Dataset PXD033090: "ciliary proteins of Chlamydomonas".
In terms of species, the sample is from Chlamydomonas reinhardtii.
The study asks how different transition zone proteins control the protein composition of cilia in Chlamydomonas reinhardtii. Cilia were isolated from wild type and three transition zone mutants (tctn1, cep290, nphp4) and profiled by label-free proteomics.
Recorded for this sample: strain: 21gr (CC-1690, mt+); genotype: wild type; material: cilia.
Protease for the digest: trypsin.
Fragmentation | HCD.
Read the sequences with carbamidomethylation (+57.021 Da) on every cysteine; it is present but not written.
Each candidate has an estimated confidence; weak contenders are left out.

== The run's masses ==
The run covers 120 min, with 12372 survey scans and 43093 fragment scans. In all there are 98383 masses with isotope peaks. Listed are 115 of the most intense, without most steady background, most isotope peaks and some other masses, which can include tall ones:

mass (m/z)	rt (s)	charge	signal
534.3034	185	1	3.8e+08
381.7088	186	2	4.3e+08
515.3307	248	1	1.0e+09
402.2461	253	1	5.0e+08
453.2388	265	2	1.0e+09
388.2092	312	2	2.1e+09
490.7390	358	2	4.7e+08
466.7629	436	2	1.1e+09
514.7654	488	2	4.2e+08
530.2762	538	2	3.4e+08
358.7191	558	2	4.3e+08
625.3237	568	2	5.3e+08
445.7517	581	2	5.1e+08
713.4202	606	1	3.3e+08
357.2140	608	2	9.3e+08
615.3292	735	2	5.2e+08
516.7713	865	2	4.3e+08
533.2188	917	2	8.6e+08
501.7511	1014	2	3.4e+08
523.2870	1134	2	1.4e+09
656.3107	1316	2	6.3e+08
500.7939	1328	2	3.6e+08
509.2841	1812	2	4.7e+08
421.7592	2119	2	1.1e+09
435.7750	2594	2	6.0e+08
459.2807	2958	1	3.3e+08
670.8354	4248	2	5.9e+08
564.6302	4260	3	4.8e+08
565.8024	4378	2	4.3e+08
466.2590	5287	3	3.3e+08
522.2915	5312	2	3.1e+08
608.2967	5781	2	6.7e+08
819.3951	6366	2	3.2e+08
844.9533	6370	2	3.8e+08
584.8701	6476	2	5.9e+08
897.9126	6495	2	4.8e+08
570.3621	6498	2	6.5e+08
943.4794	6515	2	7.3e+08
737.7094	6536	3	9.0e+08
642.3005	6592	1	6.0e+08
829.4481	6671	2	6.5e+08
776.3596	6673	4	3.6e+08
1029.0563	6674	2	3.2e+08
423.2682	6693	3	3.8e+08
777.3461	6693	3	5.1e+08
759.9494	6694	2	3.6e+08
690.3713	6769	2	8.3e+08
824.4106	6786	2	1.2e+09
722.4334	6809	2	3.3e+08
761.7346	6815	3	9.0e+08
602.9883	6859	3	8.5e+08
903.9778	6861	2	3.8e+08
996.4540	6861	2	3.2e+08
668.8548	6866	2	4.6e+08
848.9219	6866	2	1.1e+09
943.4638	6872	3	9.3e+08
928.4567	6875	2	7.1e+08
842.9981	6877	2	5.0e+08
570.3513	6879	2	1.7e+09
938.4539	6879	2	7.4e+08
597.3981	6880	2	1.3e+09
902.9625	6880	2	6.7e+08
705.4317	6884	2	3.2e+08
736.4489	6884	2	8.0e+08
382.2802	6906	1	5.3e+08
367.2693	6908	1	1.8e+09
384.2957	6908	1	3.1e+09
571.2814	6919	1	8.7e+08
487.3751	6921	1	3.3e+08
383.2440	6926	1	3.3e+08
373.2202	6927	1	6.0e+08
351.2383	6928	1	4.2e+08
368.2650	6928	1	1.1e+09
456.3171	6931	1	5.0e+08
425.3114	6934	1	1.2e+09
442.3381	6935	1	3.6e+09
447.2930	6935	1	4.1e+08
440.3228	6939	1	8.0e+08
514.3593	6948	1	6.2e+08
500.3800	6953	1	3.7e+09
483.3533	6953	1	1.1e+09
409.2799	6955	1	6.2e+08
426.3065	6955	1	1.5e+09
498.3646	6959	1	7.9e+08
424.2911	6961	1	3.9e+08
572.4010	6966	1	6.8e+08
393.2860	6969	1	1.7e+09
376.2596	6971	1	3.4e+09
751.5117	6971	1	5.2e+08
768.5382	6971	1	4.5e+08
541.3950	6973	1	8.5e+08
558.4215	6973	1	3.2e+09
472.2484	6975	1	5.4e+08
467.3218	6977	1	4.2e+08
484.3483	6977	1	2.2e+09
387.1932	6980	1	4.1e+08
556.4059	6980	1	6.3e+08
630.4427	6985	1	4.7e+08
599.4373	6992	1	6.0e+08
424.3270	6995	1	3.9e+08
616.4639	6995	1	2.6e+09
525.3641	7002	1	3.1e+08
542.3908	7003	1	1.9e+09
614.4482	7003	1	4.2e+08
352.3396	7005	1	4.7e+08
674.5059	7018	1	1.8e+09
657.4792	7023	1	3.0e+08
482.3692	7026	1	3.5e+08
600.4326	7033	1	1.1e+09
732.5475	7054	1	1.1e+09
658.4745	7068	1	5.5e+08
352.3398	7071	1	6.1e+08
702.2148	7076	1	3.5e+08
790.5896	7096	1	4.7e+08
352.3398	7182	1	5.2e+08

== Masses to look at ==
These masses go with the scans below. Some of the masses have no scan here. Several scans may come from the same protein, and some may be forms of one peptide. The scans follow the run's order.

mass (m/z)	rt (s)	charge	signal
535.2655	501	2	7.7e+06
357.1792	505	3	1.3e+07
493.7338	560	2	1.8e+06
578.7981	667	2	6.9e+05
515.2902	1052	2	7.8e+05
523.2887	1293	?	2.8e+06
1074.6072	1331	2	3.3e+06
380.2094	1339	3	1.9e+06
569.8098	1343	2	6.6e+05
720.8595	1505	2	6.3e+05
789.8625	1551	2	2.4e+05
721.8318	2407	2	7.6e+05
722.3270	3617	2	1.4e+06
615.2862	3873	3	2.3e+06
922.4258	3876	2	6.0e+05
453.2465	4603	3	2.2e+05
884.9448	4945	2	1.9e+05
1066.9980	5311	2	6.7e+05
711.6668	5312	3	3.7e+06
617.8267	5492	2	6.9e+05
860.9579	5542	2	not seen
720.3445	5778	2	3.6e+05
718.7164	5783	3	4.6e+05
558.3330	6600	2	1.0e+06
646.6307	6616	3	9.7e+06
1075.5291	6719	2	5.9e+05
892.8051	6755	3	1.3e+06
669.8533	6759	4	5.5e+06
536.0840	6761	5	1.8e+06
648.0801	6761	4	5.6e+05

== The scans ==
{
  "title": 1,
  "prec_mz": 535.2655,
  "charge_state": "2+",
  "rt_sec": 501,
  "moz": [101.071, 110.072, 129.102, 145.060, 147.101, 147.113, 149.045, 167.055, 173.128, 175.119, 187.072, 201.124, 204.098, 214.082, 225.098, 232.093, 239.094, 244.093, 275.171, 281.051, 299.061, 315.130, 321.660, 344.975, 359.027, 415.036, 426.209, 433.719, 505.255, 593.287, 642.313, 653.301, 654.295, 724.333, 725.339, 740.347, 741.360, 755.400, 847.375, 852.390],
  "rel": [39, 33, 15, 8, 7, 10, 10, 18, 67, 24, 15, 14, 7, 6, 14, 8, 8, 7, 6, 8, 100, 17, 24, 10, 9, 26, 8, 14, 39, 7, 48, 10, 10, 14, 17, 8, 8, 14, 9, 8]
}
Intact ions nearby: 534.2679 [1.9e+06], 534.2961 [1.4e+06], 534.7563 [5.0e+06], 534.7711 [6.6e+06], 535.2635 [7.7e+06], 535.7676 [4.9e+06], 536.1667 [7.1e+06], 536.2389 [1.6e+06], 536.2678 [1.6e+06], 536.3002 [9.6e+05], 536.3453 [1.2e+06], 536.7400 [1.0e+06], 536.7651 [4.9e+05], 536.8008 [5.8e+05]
Possible sequences:
#1 ADQLHGCLR - 99%
Source protein: phosphoglycerate mutase (2,3-diphosphoglycerate-independent) (CHLRE_06g272050v5, A8HVU5)
What each peak is:
  175.119 y1
  505.255 y4
  642.313 y5
  321.660 y5 2+
  755.400 y6
  187.072 b2
  315.130 b3
  433.719 y7-NH3 2+
  101.071 imm Q
  110.072 imm H

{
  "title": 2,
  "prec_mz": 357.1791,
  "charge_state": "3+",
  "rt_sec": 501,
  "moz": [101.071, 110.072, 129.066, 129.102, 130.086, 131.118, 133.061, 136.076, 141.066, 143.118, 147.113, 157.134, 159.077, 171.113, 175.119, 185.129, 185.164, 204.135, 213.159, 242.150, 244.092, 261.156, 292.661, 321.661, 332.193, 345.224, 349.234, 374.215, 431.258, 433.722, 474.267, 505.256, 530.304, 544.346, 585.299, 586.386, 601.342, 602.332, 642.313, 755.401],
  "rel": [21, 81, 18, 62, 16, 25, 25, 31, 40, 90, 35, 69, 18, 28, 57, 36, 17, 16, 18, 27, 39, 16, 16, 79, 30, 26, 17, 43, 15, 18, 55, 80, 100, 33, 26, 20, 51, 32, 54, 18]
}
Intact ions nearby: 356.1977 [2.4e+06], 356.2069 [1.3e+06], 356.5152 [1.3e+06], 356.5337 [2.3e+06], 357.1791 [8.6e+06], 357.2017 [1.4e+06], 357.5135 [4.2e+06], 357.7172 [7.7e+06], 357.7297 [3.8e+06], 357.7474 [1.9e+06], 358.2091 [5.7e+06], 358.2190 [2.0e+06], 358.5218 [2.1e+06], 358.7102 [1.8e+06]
Same neutral mass as scan 1, in a different charge state and at about the same time. The peaks in common include that scan's y1, y4, y5, y5 2+ and y6.
Possible sequences:
#1 ADQLHGCLR - 99%
Source protein: phosphoglycerate mutase (2,3-diphosphoglycerate-independent) (CHLRE_06g272050v5, A8HVU5)
What each peak is:
  175.119 y1
  505.256 y4
  642.313 y5
  321.661 y5 2+
  755.401 y6
  433.722 y7-NH3 2+
  159.077 a2
  101.071 imm Q
  110.072 imm H

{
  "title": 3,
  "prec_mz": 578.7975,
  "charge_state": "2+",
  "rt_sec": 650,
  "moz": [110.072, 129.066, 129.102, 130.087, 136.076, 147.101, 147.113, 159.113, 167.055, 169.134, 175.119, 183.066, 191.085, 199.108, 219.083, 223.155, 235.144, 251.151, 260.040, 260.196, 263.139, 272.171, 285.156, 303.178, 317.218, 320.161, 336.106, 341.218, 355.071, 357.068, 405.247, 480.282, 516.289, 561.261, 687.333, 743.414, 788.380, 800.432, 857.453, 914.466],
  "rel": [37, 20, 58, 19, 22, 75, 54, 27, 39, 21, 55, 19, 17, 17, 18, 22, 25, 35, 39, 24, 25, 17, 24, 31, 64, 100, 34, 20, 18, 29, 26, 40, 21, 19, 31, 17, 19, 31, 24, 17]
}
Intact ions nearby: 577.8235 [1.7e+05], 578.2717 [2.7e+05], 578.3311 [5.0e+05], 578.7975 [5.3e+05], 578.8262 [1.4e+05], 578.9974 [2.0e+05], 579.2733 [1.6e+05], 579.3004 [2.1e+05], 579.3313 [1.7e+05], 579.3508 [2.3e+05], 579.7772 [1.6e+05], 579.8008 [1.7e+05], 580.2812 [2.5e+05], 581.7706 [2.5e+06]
Possible sequences:
#1 AGGGGGGGGLNVAGR - 95%
Source protein: Uncharacterized protein (CHLRE_08g371000v5, A0A2K3DH78)
What each peak is:
  175.119 y1
  303.178 y3
  516.289 y5
  743.414 y8
  800.432 y9
  857.453 y10
  129.066 b2

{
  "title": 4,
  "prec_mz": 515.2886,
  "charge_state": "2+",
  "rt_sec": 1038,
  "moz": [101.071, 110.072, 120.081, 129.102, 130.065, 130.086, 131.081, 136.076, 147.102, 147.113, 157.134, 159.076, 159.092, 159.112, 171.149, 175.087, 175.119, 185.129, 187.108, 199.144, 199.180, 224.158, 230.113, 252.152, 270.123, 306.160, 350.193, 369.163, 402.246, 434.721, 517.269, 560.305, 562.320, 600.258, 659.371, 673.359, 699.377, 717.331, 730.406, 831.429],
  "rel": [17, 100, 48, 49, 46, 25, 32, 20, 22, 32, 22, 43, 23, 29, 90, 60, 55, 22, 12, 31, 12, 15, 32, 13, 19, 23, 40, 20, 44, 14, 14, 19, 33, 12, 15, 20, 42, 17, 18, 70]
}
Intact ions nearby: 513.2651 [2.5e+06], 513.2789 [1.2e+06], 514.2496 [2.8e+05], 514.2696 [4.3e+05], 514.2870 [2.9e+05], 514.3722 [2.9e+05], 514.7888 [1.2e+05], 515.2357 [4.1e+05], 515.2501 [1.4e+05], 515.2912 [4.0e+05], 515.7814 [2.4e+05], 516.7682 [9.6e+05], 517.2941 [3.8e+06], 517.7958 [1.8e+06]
Possible sequences:
#1 VVSAGVDGAVR - 99%
Source protein: Uncharacterized protein (CHLRE_10g423600v5, A0A2K3D9D5)
What each peak is:
  175.119 y1
  402.246 y4
  517.269 y5
  673.359 y7
  831.429 y9
  199.144 b2
  171.149 a2

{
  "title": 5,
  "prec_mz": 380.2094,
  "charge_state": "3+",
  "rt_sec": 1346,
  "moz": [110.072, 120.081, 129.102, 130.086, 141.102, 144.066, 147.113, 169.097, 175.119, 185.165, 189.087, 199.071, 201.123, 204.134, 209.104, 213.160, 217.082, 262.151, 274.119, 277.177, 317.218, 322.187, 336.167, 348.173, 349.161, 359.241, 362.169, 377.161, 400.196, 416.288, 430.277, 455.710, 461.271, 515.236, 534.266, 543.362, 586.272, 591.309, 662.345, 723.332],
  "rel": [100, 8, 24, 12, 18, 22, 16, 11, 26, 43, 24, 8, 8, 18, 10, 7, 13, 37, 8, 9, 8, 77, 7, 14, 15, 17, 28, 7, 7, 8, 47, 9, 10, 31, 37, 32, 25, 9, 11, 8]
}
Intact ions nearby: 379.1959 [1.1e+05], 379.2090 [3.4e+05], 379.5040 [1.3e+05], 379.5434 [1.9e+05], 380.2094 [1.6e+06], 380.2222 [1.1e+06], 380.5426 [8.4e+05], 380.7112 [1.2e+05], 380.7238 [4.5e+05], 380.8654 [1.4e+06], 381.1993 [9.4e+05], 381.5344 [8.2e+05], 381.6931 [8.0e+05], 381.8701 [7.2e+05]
Possible sequences:
#1 RGWDAHVLGK - 99%
Source protein: phosphoglycerate mutase (2,3-diphosphoglycerate-independent) (CHLRE_06g272050v5, A8HVU5)
What each peak is:
  147.113 y1
  204.134 y2
  317.218 y3
  416.288 y4
  277.177 y5 2+
  515.236 b4
  586.272 b5
  723.332 b6
  362.169 b6 2+
  129.102 y1-H2O
  130.086 y1-NH3
  110.072 imm H

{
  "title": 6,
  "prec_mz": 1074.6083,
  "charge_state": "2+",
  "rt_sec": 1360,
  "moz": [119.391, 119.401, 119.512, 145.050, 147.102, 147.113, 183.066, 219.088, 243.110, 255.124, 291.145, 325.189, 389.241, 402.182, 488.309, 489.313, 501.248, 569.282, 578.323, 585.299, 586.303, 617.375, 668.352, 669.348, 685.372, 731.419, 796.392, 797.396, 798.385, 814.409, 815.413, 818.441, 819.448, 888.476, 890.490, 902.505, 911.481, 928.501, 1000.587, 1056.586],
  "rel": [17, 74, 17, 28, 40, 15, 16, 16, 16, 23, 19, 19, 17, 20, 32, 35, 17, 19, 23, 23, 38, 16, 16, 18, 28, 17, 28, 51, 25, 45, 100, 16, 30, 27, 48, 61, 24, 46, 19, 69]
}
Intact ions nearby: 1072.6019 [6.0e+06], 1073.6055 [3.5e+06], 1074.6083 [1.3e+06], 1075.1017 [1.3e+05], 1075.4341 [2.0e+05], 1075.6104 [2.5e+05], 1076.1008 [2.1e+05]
Possible sequences: unknown

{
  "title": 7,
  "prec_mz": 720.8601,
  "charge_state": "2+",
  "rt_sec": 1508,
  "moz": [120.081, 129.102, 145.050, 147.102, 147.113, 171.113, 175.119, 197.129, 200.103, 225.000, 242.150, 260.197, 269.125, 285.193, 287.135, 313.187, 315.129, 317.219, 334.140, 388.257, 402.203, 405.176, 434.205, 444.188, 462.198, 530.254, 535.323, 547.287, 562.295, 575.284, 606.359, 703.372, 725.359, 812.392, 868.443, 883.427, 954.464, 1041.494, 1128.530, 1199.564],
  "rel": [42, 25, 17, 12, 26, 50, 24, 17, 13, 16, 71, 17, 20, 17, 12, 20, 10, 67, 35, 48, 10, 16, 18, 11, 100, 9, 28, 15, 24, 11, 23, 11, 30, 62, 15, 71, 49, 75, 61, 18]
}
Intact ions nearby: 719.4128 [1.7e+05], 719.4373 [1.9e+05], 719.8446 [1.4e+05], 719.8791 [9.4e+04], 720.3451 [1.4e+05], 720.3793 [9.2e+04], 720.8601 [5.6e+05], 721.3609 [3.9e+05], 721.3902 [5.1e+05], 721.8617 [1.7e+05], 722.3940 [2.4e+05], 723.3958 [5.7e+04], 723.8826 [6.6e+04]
Possible sequences:
#1 IGAASSAASYSSAAAR - 99%
Source protein: C-type lectin domain-containing protein (CHLRE_35g759247v5, A0A2K3CMW7)
What each peak is:
  175.119 y1
  562.295 y6
  725.359 y7
  812.392 y8
  883.427 y9
  954.464 y10
  1041.494 y11
  1128.530 y12
  1199.564 y13
  171.113 b2
  242.150 b3
  313.187 b4
  285.193 a4
  200.103 internal GAA
  287.135 internal GAAS

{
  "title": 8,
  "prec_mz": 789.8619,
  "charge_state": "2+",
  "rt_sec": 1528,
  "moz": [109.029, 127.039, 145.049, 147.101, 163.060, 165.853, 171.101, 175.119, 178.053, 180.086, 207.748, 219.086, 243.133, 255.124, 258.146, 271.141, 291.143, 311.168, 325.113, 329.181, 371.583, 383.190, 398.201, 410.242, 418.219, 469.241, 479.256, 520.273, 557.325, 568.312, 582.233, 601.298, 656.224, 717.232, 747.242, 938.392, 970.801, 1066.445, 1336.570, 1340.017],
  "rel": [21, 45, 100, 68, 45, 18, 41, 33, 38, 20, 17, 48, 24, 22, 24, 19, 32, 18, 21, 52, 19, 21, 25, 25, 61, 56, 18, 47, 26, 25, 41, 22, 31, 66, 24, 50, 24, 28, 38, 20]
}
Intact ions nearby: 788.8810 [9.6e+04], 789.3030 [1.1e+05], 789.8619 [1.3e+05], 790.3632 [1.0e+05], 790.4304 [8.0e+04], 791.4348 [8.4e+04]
Possible sequences:
#1 LEGGGVQGSSSSN[Deamidated]GWR - 85%
Source protein: Uncharacterized protein (CHLRE_10g423600v5, A0A2K3D9D5)
What each peak is:
  175.119 y1
  418.219 y3
  938.392 y9
  1066.445 y10
  1336.570 y14
  243.133 b2

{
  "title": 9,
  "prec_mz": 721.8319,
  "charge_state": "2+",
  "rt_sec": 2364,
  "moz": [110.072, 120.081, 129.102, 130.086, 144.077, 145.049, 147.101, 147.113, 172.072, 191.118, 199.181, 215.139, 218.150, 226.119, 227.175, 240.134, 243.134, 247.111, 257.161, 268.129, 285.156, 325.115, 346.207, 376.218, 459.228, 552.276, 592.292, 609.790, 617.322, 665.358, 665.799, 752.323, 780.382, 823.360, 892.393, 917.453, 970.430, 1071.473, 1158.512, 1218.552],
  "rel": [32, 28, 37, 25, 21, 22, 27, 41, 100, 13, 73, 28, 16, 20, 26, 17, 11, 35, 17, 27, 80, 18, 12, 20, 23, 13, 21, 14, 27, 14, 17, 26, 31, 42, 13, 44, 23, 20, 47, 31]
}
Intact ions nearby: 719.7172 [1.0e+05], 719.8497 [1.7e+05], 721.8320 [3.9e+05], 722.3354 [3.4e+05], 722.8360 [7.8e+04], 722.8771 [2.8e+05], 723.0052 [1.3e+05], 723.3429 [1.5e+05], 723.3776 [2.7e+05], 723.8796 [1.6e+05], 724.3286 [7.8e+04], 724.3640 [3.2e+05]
Possible sequences:
#1 NGLSTFACSETQK - 99%
Source protein: phosphoglycerate mutase (2,3-diphosphoglycerate-independent) (CHLRE_06g272050v5, A8HVU5)
What each peak is:
  147.113 y1
  376.218 y3
  592.292 y5
  752.323 y6
  823.360 y7
  970.430 y8
  1071.473 y9
  1158.512 y10
  172.072 b2
  285.156 b3
  129.102 y1-H2O
  130.086 y1-NH3
  268.129 b3-NH3
  144.077 a2
  257.161 a3
  120.081 imm F

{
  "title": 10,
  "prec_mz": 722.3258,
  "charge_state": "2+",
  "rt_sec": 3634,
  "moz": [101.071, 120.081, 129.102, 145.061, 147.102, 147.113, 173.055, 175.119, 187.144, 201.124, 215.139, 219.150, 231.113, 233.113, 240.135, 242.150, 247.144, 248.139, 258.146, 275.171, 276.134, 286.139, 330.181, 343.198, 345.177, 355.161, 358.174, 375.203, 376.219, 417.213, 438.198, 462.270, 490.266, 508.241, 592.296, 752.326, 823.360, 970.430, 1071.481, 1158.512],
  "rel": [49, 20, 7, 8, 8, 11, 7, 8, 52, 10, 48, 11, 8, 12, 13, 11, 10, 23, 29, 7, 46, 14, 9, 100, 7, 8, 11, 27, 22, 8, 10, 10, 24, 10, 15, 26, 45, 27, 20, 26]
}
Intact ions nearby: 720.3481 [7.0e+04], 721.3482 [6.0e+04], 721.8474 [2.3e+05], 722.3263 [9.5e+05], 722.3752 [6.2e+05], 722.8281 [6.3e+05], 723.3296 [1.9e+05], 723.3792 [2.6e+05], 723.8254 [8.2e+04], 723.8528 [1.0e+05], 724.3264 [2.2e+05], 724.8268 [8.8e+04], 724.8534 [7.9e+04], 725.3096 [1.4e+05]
Relative to scan 9, this peptide measures about 0.99 Da heavier. The peaks in common include that scan's y1, y3, y5, y6, y7, y8, y9 and y10. Moved by the same mass: scan 9's b2 to 173.055, b3 to 286.139.
Possible sequences:
#1 N[Deamidated]GLSTFACSETQK - 98%
Source protein: phosphoglycerate mutase (2,3-diphosphoglycerate-independent) (CHLRE_06g272050v5, A8HVU5)
What each peak is:
  147.113 y1
  275.171 y2
  376.219 y3
  592.296 y5
  752.326 y6
  823.360 y7
  970.430 y8
  1071.481 y9
  1158.512 y10
  173.055 b2
  286.139 b3
  129.102 y1-H2O
  355.161 b4-H2O
  145.061 a2
  258.146 a3
  101.071 imm Q
  120.081 imm F

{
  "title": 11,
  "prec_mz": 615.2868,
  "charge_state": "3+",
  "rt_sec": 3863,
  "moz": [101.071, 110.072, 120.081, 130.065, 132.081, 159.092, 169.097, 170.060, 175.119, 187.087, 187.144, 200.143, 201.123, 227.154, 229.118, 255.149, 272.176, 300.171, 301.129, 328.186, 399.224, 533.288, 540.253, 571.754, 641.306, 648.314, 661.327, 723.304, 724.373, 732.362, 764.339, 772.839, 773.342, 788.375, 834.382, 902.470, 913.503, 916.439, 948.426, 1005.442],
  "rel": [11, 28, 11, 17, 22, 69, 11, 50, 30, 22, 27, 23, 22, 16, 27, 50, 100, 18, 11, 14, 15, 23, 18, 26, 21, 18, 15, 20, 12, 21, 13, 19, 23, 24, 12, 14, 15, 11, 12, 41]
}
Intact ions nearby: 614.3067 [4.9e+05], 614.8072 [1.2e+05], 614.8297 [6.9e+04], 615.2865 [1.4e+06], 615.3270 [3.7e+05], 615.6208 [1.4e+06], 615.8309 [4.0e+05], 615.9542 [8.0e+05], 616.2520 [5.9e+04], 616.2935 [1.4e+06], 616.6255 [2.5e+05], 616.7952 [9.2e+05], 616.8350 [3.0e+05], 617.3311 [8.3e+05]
Possible sequences:
#1 WIVTSDHGNADDMVQR - 99%
Source protein: phosphoglycerate mutase (2,3-diphosphoglycerate-independent) (CHLRE_06g272050v5, A8HVU5)
What each peak is:
  175.119 y1
  533.288 y4
  648.314 y5
  834.382 y7
  948.426 y8
  1005.442 y9
  571.754 y10 2+
  723.304 y13 2+
  772.839 y14 2+
  300.171 b2
  272.176 a2
  201.123 internal VT
  101.071 imm Q
  110.072 imm H
  159.092 imm W
  773.342 y14 2+ isotope

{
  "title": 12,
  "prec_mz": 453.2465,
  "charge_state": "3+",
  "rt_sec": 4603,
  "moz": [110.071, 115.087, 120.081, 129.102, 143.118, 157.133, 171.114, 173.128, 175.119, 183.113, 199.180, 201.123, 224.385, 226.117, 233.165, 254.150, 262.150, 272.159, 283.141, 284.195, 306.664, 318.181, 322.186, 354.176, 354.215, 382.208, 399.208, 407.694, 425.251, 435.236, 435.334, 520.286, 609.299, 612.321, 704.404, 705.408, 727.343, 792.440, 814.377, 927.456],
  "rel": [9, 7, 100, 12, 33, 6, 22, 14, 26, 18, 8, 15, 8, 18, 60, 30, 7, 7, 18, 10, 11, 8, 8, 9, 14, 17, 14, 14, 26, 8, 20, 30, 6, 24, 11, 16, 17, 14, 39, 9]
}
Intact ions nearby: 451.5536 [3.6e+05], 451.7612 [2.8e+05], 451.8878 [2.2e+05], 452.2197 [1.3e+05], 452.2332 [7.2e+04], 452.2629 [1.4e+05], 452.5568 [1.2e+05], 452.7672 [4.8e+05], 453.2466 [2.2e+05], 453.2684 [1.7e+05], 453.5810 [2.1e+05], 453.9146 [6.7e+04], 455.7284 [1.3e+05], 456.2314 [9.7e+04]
Possible sequences:
#1 FIGLLSDGGVHSR - 99%
Source protein: phosphoglycerate mutase (2,3-diphosphoglycerate-independent) (CHLRE_06g272050v5, A8HVU5)
What each peak is:
  175.119 y1
  262.150 y2
  399.208 y3
  612.321 y6
  306.664 y6 2+
  727.343 y7
  814.377 y8
  407.694 y8 2+
  927.456 y9
  318.181 b3
  233.165 a2
  143.118 internal IG-CO
  171.114 internal IG
  173.128 internal LS-CO
  183.113 internal LS-H2O
  201.123 internal LS
  284.195 internal IGL
  110.071 imm H
  120.081 imm F

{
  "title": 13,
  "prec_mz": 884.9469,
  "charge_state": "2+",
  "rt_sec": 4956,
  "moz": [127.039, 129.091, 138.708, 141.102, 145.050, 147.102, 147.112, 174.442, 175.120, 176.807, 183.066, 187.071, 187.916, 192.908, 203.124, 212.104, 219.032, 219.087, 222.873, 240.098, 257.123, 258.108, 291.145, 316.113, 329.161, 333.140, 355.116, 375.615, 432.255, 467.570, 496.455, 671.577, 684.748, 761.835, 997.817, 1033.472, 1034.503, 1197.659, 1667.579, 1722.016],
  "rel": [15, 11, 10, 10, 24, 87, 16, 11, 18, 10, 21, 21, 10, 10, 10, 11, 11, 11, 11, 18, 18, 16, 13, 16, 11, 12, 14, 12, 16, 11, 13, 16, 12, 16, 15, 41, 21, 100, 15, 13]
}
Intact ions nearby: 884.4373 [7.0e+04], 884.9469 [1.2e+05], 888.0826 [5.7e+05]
Possible sequences:
#1 DAEQQPAGELQAVAVSR - 70%
Source protein: Uncharacterized protein (CHLRE_10g423600v5, A0A2K3D9D5), if the peptide is right
What each peak is:
  175.120 y1
  432.255 y4
  1197.659 y12
  187.071 b2
  316.113 b3
  240.098 internal AGE-H2O
  258.108 internal AGE

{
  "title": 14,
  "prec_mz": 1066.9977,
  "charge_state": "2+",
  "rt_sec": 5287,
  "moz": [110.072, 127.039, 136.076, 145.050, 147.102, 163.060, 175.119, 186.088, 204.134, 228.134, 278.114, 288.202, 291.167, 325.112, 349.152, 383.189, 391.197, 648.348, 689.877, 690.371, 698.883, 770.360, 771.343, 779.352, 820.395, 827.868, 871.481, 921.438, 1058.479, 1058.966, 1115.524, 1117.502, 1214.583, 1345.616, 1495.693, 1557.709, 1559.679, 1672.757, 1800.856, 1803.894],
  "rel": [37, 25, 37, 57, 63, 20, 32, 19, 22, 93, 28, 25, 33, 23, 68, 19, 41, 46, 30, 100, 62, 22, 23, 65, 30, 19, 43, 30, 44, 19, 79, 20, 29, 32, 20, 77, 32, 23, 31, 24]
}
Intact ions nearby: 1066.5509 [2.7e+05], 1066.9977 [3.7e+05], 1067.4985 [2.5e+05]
Possible sequences:
#1 INYANPDMVGHTGDMAATVR - 99%
Source protein: phosphoglycerate mutase (2,3-diphosphoglycerate-independent) (CHLRE_06g272050v5, A8HVU5)
What each peak is:
  175.119 y1
  648.348 y6
  820.395 y8
  921.438 y9
  1115.524 y11
  1214.583 y12
  1345.616 y13
  1557.709 y15
  779.352 y15 2+
  228.134 b2
  391.197 b3
  827.868 y16-NH3 2+
  770.360 b7-H2O
  771.343 b7-NH3
  1058.479 precursor-NH3 2+
  186.088 internal AN
  278.114 internal NY
  349.152 internal NYA
  110.072 imm H
  136.076 imm Y

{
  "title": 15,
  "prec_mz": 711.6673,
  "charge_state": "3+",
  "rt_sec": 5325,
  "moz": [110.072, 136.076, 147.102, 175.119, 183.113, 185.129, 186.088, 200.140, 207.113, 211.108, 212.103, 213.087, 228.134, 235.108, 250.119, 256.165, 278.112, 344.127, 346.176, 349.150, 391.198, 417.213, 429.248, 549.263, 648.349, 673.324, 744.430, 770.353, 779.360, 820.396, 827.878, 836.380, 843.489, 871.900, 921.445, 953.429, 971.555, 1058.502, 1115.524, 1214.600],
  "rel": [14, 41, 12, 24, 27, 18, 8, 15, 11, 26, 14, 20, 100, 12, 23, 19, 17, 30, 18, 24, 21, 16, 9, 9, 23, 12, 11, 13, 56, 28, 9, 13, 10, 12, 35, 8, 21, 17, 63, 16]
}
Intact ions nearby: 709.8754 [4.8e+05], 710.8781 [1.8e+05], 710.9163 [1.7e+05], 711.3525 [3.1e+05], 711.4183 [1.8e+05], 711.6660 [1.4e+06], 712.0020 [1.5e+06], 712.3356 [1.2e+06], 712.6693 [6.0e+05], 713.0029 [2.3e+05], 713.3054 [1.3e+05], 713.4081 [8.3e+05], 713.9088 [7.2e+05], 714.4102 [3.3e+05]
The same neutral mass as scan 14, in a different charge state. The peaks in common include that scan's b3, y1, y6, y8, y9, y11, y12 and y15 2+.
Possible sequences:
#1 INYANPDMVGHTGDMAATVR - 99%
Source protein: phosphoglycerate mutase (2,3-diphosphoglycerate-independent) (CHLRE_06g272050v5, A8HVU5)
What each peak is:
  175.119 y1
  648.349 y6
  820.396 y8
  921.445 y9
  1058.502 y10
  1115.524 y11
  1214.600 y12
  779.360 y15 2+
  836.380 y16 2+
  871.900 y17 2+
  953.429 y18 2+
  228.134 b2
  391.198 b3
  673.324 b6
  429.248 y4-NH3
  549.263 y11-H2O 2+
  211.108 b2-NH3
  770.353 b7-H2O
  200.140 a2
  186.088 internal AN
  207.113 internal YA-CO
  212.103 internal NP
  213.087 internal PD
  235.108 internal YA
  250.119 internal NY-CO
  278.112 internal NY
  344.127 internal PDM
  349.150 internal NYA
  110.072 imm H
  136.076 imm Y

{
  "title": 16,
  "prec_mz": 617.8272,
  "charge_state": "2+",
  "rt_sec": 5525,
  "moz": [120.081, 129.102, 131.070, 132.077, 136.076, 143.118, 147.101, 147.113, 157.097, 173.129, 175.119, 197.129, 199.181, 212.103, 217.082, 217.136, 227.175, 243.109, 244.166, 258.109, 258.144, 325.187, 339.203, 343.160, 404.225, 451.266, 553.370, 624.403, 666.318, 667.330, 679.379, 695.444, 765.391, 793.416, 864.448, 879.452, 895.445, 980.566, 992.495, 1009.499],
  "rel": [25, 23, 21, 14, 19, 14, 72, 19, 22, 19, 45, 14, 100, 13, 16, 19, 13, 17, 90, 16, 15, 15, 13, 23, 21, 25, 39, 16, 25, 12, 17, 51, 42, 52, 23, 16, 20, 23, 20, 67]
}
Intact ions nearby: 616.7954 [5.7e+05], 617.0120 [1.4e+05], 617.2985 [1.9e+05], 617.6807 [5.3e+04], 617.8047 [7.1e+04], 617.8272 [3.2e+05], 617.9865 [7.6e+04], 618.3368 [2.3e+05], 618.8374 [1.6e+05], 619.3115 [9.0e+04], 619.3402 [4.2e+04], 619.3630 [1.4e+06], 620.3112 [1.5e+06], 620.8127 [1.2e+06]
Possible sequences:
#1 EAGLVVFDAASR - 99%
Source protein: Uncharacterized protein (CHLRE_10g423600v5, A0A2K3D9D5)
What each peak is:
  175.119 y1
  404.225 y4
  666.318 y6
  765.391 y7
  864.448 y8
  258.109 b3
  120.081 imm F

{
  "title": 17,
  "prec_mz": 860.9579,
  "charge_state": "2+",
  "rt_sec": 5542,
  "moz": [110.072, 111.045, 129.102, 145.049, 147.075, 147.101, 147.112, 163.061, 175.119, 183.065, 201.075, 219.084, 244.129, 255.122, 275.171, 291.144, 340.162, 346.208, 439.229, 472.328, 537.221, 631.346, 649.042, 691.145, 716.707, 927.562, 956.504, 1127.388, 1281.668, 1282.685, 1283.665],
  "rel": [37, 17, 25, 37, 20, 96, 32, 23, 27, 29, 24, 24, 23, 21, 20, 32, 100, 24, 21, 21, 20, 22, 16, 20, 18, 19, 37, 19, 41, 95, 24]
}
Possible sequences:
#1 TTHVPLDGPNTDALLR with an M+1 precursor - 90%
Source protein: C-type lectin domain-containing protein (CHLRE_35g759247v5, A0A2K3CMW7)
What each peak is:
  175.119 y1
  472.328 y4
  956.504 y9
  1281.668 y12
  340.162 b3
  439.229 b4
  631.346 b6-H2O
  110.072 imm H

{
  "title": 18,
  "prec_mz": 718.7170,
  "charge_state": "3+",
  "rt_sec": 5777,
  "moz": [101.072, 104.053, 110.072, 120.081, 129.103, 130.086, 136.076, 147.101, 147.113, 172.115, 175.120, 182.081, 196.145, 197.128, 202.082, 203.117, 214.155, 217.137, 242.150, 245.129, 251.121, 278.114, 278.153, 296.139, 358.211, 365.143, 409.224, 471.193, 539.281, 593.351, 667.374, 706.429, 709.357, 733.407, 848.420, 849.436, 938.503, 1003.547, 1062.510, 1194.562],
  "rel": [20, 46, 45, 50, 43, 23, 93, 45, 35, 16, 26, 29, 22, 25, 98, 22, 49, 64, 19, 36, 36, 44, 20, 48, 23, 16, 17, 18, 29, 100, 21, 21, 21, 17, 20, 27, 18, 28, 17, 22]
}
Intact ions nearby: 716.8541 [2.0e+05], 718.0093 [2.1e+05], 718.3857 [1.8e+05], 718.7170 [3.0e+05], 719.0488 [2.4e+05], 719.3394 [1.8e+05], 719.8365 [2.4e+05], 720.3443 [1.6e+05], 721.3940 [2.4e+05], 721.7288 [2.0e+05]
Possible sequences:
#1 FMATTRPDAATGQVLPALHR with an M+1 precursor - 75%
Source protein: Uncharacterized protein (CHLRE_10g423600v5, A0A2K3D9D5), if the peptide is right
What each peak is:
  175.120 y1
  593.351 y5
  706.429 y6
  1003.547 y19 2+
  1062.510 b10
  251.121 a2
  101.072 imm Q
  104.053 imm M
  110.072 imm H
  120.081 imm F

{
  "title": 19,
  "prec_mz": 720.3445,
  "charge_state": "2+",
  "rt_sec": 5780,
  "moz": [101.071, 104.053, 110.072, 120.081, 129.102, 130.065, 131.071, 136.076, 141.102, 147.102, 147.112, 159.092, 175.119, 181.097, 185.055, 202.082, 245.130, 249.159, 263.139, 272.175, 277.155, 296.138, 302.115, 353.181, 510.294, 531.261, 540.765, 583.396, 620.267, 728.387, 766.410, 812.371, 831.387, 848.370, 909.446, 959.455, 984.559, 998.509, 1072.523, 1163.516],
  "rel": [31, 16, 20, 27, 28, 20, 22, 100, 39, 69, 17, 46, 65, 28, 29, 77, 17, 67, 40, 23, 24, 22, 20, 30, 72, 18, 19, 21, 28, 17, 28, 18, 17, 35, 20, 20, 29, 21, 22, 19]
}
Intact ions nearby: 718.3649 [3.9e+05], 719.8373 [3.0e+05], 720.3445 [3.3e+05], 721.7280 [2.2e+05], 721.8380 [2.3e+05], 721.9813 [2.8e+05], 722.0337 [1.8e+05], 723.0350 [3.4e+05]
Possible sequences:
#1 YIMAIIDSNEDR - 25%
Source protein: Uncharacterized protein (CHLRE_10g423600v5, A0A2K3D9D5), if the peptide is right
What each peak is:
  175.119 y1
  620.267 y5
  848.370 y7
  1163.516 y10
  277.155 b2
  249.159 a2
  104.053 imm M
  136.076 imm Y

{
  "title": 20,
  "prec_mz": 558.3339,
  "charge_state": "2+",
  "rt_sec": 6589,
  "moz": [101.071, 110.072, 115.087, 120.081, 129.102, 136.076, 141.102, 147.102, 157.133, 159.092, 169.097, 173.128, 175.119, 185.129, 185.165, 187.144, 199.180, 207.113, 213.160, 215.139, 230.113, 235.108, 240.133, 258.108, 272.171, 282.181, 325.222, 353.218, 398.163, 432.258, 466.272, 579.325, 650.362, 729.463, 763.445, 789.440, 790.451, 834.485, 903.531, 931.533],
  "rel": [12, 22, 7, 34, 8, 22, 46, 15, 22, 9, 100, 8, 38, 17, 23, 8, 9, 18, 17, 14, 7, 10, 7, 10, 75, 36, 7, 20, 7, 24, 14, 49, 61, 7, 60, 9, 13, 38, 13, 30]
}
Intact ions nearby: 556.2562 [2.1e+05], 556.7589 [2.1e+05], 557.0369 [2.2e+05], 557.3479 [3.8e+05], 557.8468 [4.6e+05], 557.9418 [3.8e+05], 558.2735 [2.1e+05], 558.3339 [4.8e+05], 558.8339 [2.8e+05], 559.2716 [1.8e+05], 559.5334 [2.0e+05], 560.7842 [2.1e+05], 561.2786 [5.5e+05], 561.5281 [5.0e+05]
Possible sequences:
#1 LAPALAFGLSR - 99%
Source protein: C-type lectin domain-containing protein (CHLRE_35g759247v5, A0A2K3CMW7)
What each peak is:
  175.119 y1
  432.258 y4
  579.325 y5
  650.362 y6
  763.445 y7
  834.485 y8
  931.533 y9
  466.272 y9 2+
  185.129 b2
  282.181 b3
  353.218 b4
  157.133 a2
  325.222 a4
  141.102 internal AP-CO
  169.097 internal AP
  240.133 internal APA
  120.081 imm F

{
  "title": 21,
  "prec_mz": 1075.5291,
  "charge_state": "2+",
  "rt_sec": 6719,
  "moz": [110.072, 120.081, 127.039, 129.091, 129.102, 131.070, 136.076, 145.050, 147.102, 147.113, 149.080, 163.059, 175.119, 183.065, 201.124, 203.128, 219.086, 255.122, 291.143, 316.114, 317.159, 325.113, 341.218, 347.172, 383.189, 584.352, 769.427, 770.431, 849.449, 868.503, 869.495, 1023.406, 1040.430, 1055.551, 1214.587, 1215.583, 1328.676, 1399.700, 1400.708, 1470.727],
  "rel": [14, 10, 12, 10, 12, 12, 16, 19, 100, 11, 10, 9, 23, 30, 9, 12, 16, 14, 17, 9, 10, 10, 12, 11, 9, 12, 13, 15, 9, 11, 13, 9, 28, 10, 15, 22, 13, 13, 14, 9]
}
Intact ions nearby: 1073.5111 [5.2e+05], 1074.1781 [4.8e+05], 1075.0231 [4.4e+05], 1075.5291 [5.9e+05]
Possible sequences:
#1 LSYDEAAALCADVGGAPAQLR with an M+2 precursor - 80%
#2 LSYDEAAALCADVGGAPAQ[Deamidated]LR with an M+1 precursor - 10%
A deamidated peptide is hard to tell from a heavier isotope of the unmodified one.
Source protein: C-type lectin domain-containing protein (CHLRE_35g759247v5, A0A2K3CMW7)
What each peak is, taking the likeliest candidate:
  175.119 y1
  584.352 y5
  769.427 y8
  868.503 y9
  1214.587 y12
  201.124 b2
  136.076 imm Y
  770.431 y8 isotope
  1215.583 y12 isotope

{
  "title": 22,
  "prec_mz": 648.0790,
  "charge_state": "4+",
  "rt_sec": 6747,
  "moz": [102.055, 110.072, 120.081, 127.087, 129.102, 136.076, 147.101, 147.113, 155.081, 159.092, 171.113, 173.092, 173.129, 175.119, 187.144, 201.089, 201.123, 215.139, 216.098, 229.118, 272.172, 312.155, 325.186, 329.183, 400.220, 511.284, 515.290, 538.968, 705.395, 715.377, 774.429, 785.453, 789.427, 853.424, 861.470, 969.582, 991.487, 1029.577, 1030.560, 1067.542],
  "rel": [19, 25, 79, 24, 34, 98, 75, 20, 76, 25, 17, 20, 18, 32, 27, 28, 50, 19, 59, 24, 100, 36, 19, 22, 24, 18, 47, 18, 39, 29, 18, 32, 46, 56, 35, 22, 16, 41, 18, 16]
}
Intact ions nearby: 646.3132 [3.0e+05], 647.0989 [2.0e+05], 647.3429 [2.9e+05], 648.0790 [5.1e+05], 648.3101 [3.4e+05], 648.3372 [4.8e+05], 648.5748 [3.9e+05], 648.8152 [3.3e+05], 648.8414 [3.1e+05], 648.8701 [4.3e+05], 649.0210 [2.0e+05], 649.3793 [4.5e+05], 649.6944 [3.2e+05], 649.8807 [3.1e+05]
Possible sequences: unassigned

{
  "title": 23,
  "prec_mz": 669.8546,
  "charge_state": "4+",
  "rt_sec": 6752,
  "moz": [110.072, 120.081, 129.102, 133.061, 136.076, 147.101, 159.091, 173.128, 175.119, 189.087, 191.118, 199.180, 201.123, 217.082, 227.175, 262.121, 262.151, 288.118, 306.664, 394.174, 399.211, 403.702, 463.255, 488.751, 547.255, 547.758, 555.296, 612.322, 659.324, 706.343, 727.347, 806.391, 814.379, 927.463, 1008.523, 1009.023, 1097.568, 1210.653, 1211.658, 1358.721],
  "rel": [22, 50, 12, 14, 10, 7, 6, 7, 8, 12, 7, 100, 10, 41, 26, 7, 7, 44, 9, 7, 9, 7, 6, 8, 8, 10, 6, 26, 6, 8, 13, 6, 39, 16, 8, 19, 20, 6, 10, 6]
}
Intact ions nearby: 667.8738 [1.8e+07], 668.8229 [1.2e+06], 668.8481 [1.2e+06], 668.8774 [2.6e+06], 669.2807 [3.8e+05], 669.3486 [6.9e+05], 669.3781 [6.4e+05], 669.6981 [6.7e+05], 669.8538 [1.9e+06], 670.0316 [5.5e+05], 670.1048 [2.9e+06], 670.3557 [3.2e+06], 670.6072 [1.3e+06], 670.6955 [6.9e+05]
Compared with scan 12, this peptide measures about 1318.67 Da heavier. Shared peaks include that scan's y1, y2, y3, y6, y6 2+, y7, y8 and y9.
Possible sequences:
#1 LISEAFPSHTVHFIGLLSDGGVHSR - 99%
Source protein: phosphoglycerate mutase (2,3-diphosphoglycerate-independent) (CHLRE_06g272050v5, A8HVU5)
What each peak is:
  175.119 y1
  262.151 y2
  399.211 y3
  555.296 y5
  612.322 y6
  306.664 y6 2+
  727.347 y7
  814.379 y8
  927.463 y9
  1097.568 y11
  1210.653 y12
  1008.523 y19 2+
  227.175 b2
  199.180 a2
  173.128 internal IS-CO
  189.087 internal SE-CO
  201.123 internal IS
  217.082 internal SE
  288.118 internal SEA
  659.324 internal PSHTVH
  110.072 imm H
  120.081 imm F
  1009.023 y19 2+ isotope

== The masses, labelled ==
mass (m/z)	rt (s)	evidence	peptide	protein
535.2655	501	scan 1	ADQLHGCLR	phosphoglycerate mutase (2,3-diphosphoglycerate-independent) (A8HVU5)
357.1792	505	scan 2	ADQLHGCLR	phosphoglycerate mutase (2,3-diphosphoglycerate-independent) (A8HVU5)
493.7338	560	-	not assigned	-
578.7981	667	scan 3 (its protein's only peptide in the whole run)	AGGGGGGGGLNVAGR	Uncharacterized protein (A0A2K3DH78) (rests on one peptide)
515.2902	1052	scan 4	VVSAGVDGAVR	Uncharacterized protein (A0A2K3D9D5)
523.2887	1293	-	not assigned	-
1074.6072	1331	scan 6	not assigned	-
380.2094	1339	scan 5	RGWDAHVLGK	phosphoglycerate mutase (2,3-diphosphoglycerate-independent) (A8HVU5)
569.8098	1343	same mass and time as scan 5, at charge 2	RGWDAHVLGK	phosphoglycerate mutase (2,3-diphosphoglycerate-independent) (A8HVU5)
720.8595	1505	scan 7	IGAASSAASYSSAAAR	C-type lectin domain-containing protein (A0A2K3CMW7)
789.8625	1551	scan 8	LEGGGVQGSSSSN[Deamidated]GWR	Uncharacterized protein (A0A2K3D9D5)
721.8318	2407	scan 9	NGLSTFACSETQK	phosphoglycerate mutase (2,3-diphosphoglycerate-independent) (A8HVU5)
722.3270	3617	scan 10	N[Deamidated]GLSTFACSETQK	phosphoglycerate mutase (2,3-diphosphoglycerate-independent) (A8HVU5)
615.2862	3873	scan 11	WIVTSDHGNADDMVQR	phosphoglycerate mutase (2,3-diphosphoglycerate-independent) (A8HVU5)
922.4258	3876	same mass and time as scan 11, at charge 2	WIVTSDHGNADDMVQR	phosphoglycerate mutase (2,3-diphosphoglycerate-independent) (A8HVU5)
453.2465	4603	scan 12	FIGLLSDGGVHSR	phosphoglycerate mutase (2,3-diphosphoglycerate-independent) (A8HVU5)
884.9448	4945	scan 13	DAEQQPAGELQAVAVSR (uncertain)	Uncharacterized protein (A0A2K3D9D5), if the peptide is right
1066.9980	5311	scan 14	INYANPDMVGHTGDMAATVR	phosphoglycerate mutase (2,3-diphosphoglycerate-independent) (A8HVU5)
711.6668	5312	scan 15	INYANPDMVGHTGDMAATVR	phosphoglycerate mutase (2,3-diphosphoglycerate-independent) (A8HVU5)
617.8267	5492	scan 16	EAGLVVFDAASR	Uncharacterized protein (A0A2K3D9D5)
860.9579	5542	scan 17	TTHVPLDGPNTDALLR with an M+1 precursor	C-type lectin domain-containing protein (A0A2K3CMW7)
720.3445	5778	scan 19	YIMAIIDSNEDR (only a guess)	Uncharacterized protein (A0A2K3D9D5), if the peptide is right
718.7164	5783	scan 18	FMATTRPDAATGQVLPALHR with an M+1 precursor (uncertain)	Uncharacterized protein (A0A2K3D9D5), if the peptide is right
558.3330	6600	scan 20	LAPALAFGLSR	C-type lectin domain-containing protein (A0A2K3CMW7)
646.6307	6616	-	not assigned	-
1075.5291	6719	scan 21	LSYDEAAALCADVGGAPAQLR with an M+2 precursor (uncertain)	C-type lectin domain-containing protein (A0A2K3CMW7)
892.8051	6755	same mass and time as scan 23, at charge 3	LISEAFPSHTVHFIGLLSDGGVHSR	phosphoglycerate mutase (2,3-diphosphoglycerate-independent) (A8HVU5)
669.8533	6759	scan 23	LISEAFPSHTVHFIGLLSDGGVHSR	phosphoglycerate mutase (2,3-diphosphoglycerate-independent) (A8HVU5)
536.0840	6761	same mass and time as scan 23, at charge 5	LISEAFPSHTVHFIGLLSDGGVHSR	phosphoglycerate mutase (2,3-diphosphoglycerate-independent) (A8HVU5)
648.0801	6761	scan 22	not assigned	-

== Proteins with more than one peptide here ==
- Scans 1, 2, 5, 9, 10, 11, 12, 14, 15 and 23: 7 peptides of phosphoglycerate mutase (2,3-diphosphoglycerate-independent) (CHLRE_06g272050v5, A8HVU5). These scans cover residues 185-218, 290-299, 420-432, 494-513 and 536-551 of its 626 residues.
- Scans 4, 8 and 16: 3 peptides of Uncharacterized protein (CHLRE_10g423600v5, A0A2K3D9D5). These scans cover residues 639-654, 2052-2063 and 2147-2157 of its 2169 residues. Scans 13, 18 and 19 may belong here too.
- Scans 7, 17, 20 and 21: 4 peptides of C-type lectin domain-containing protein (CHLRE_35g759247v5, A0A2K3CMW7). These scans cover residues 114-129, 581-596, 1174-1194 and 1560-1570 of its 2149 residues.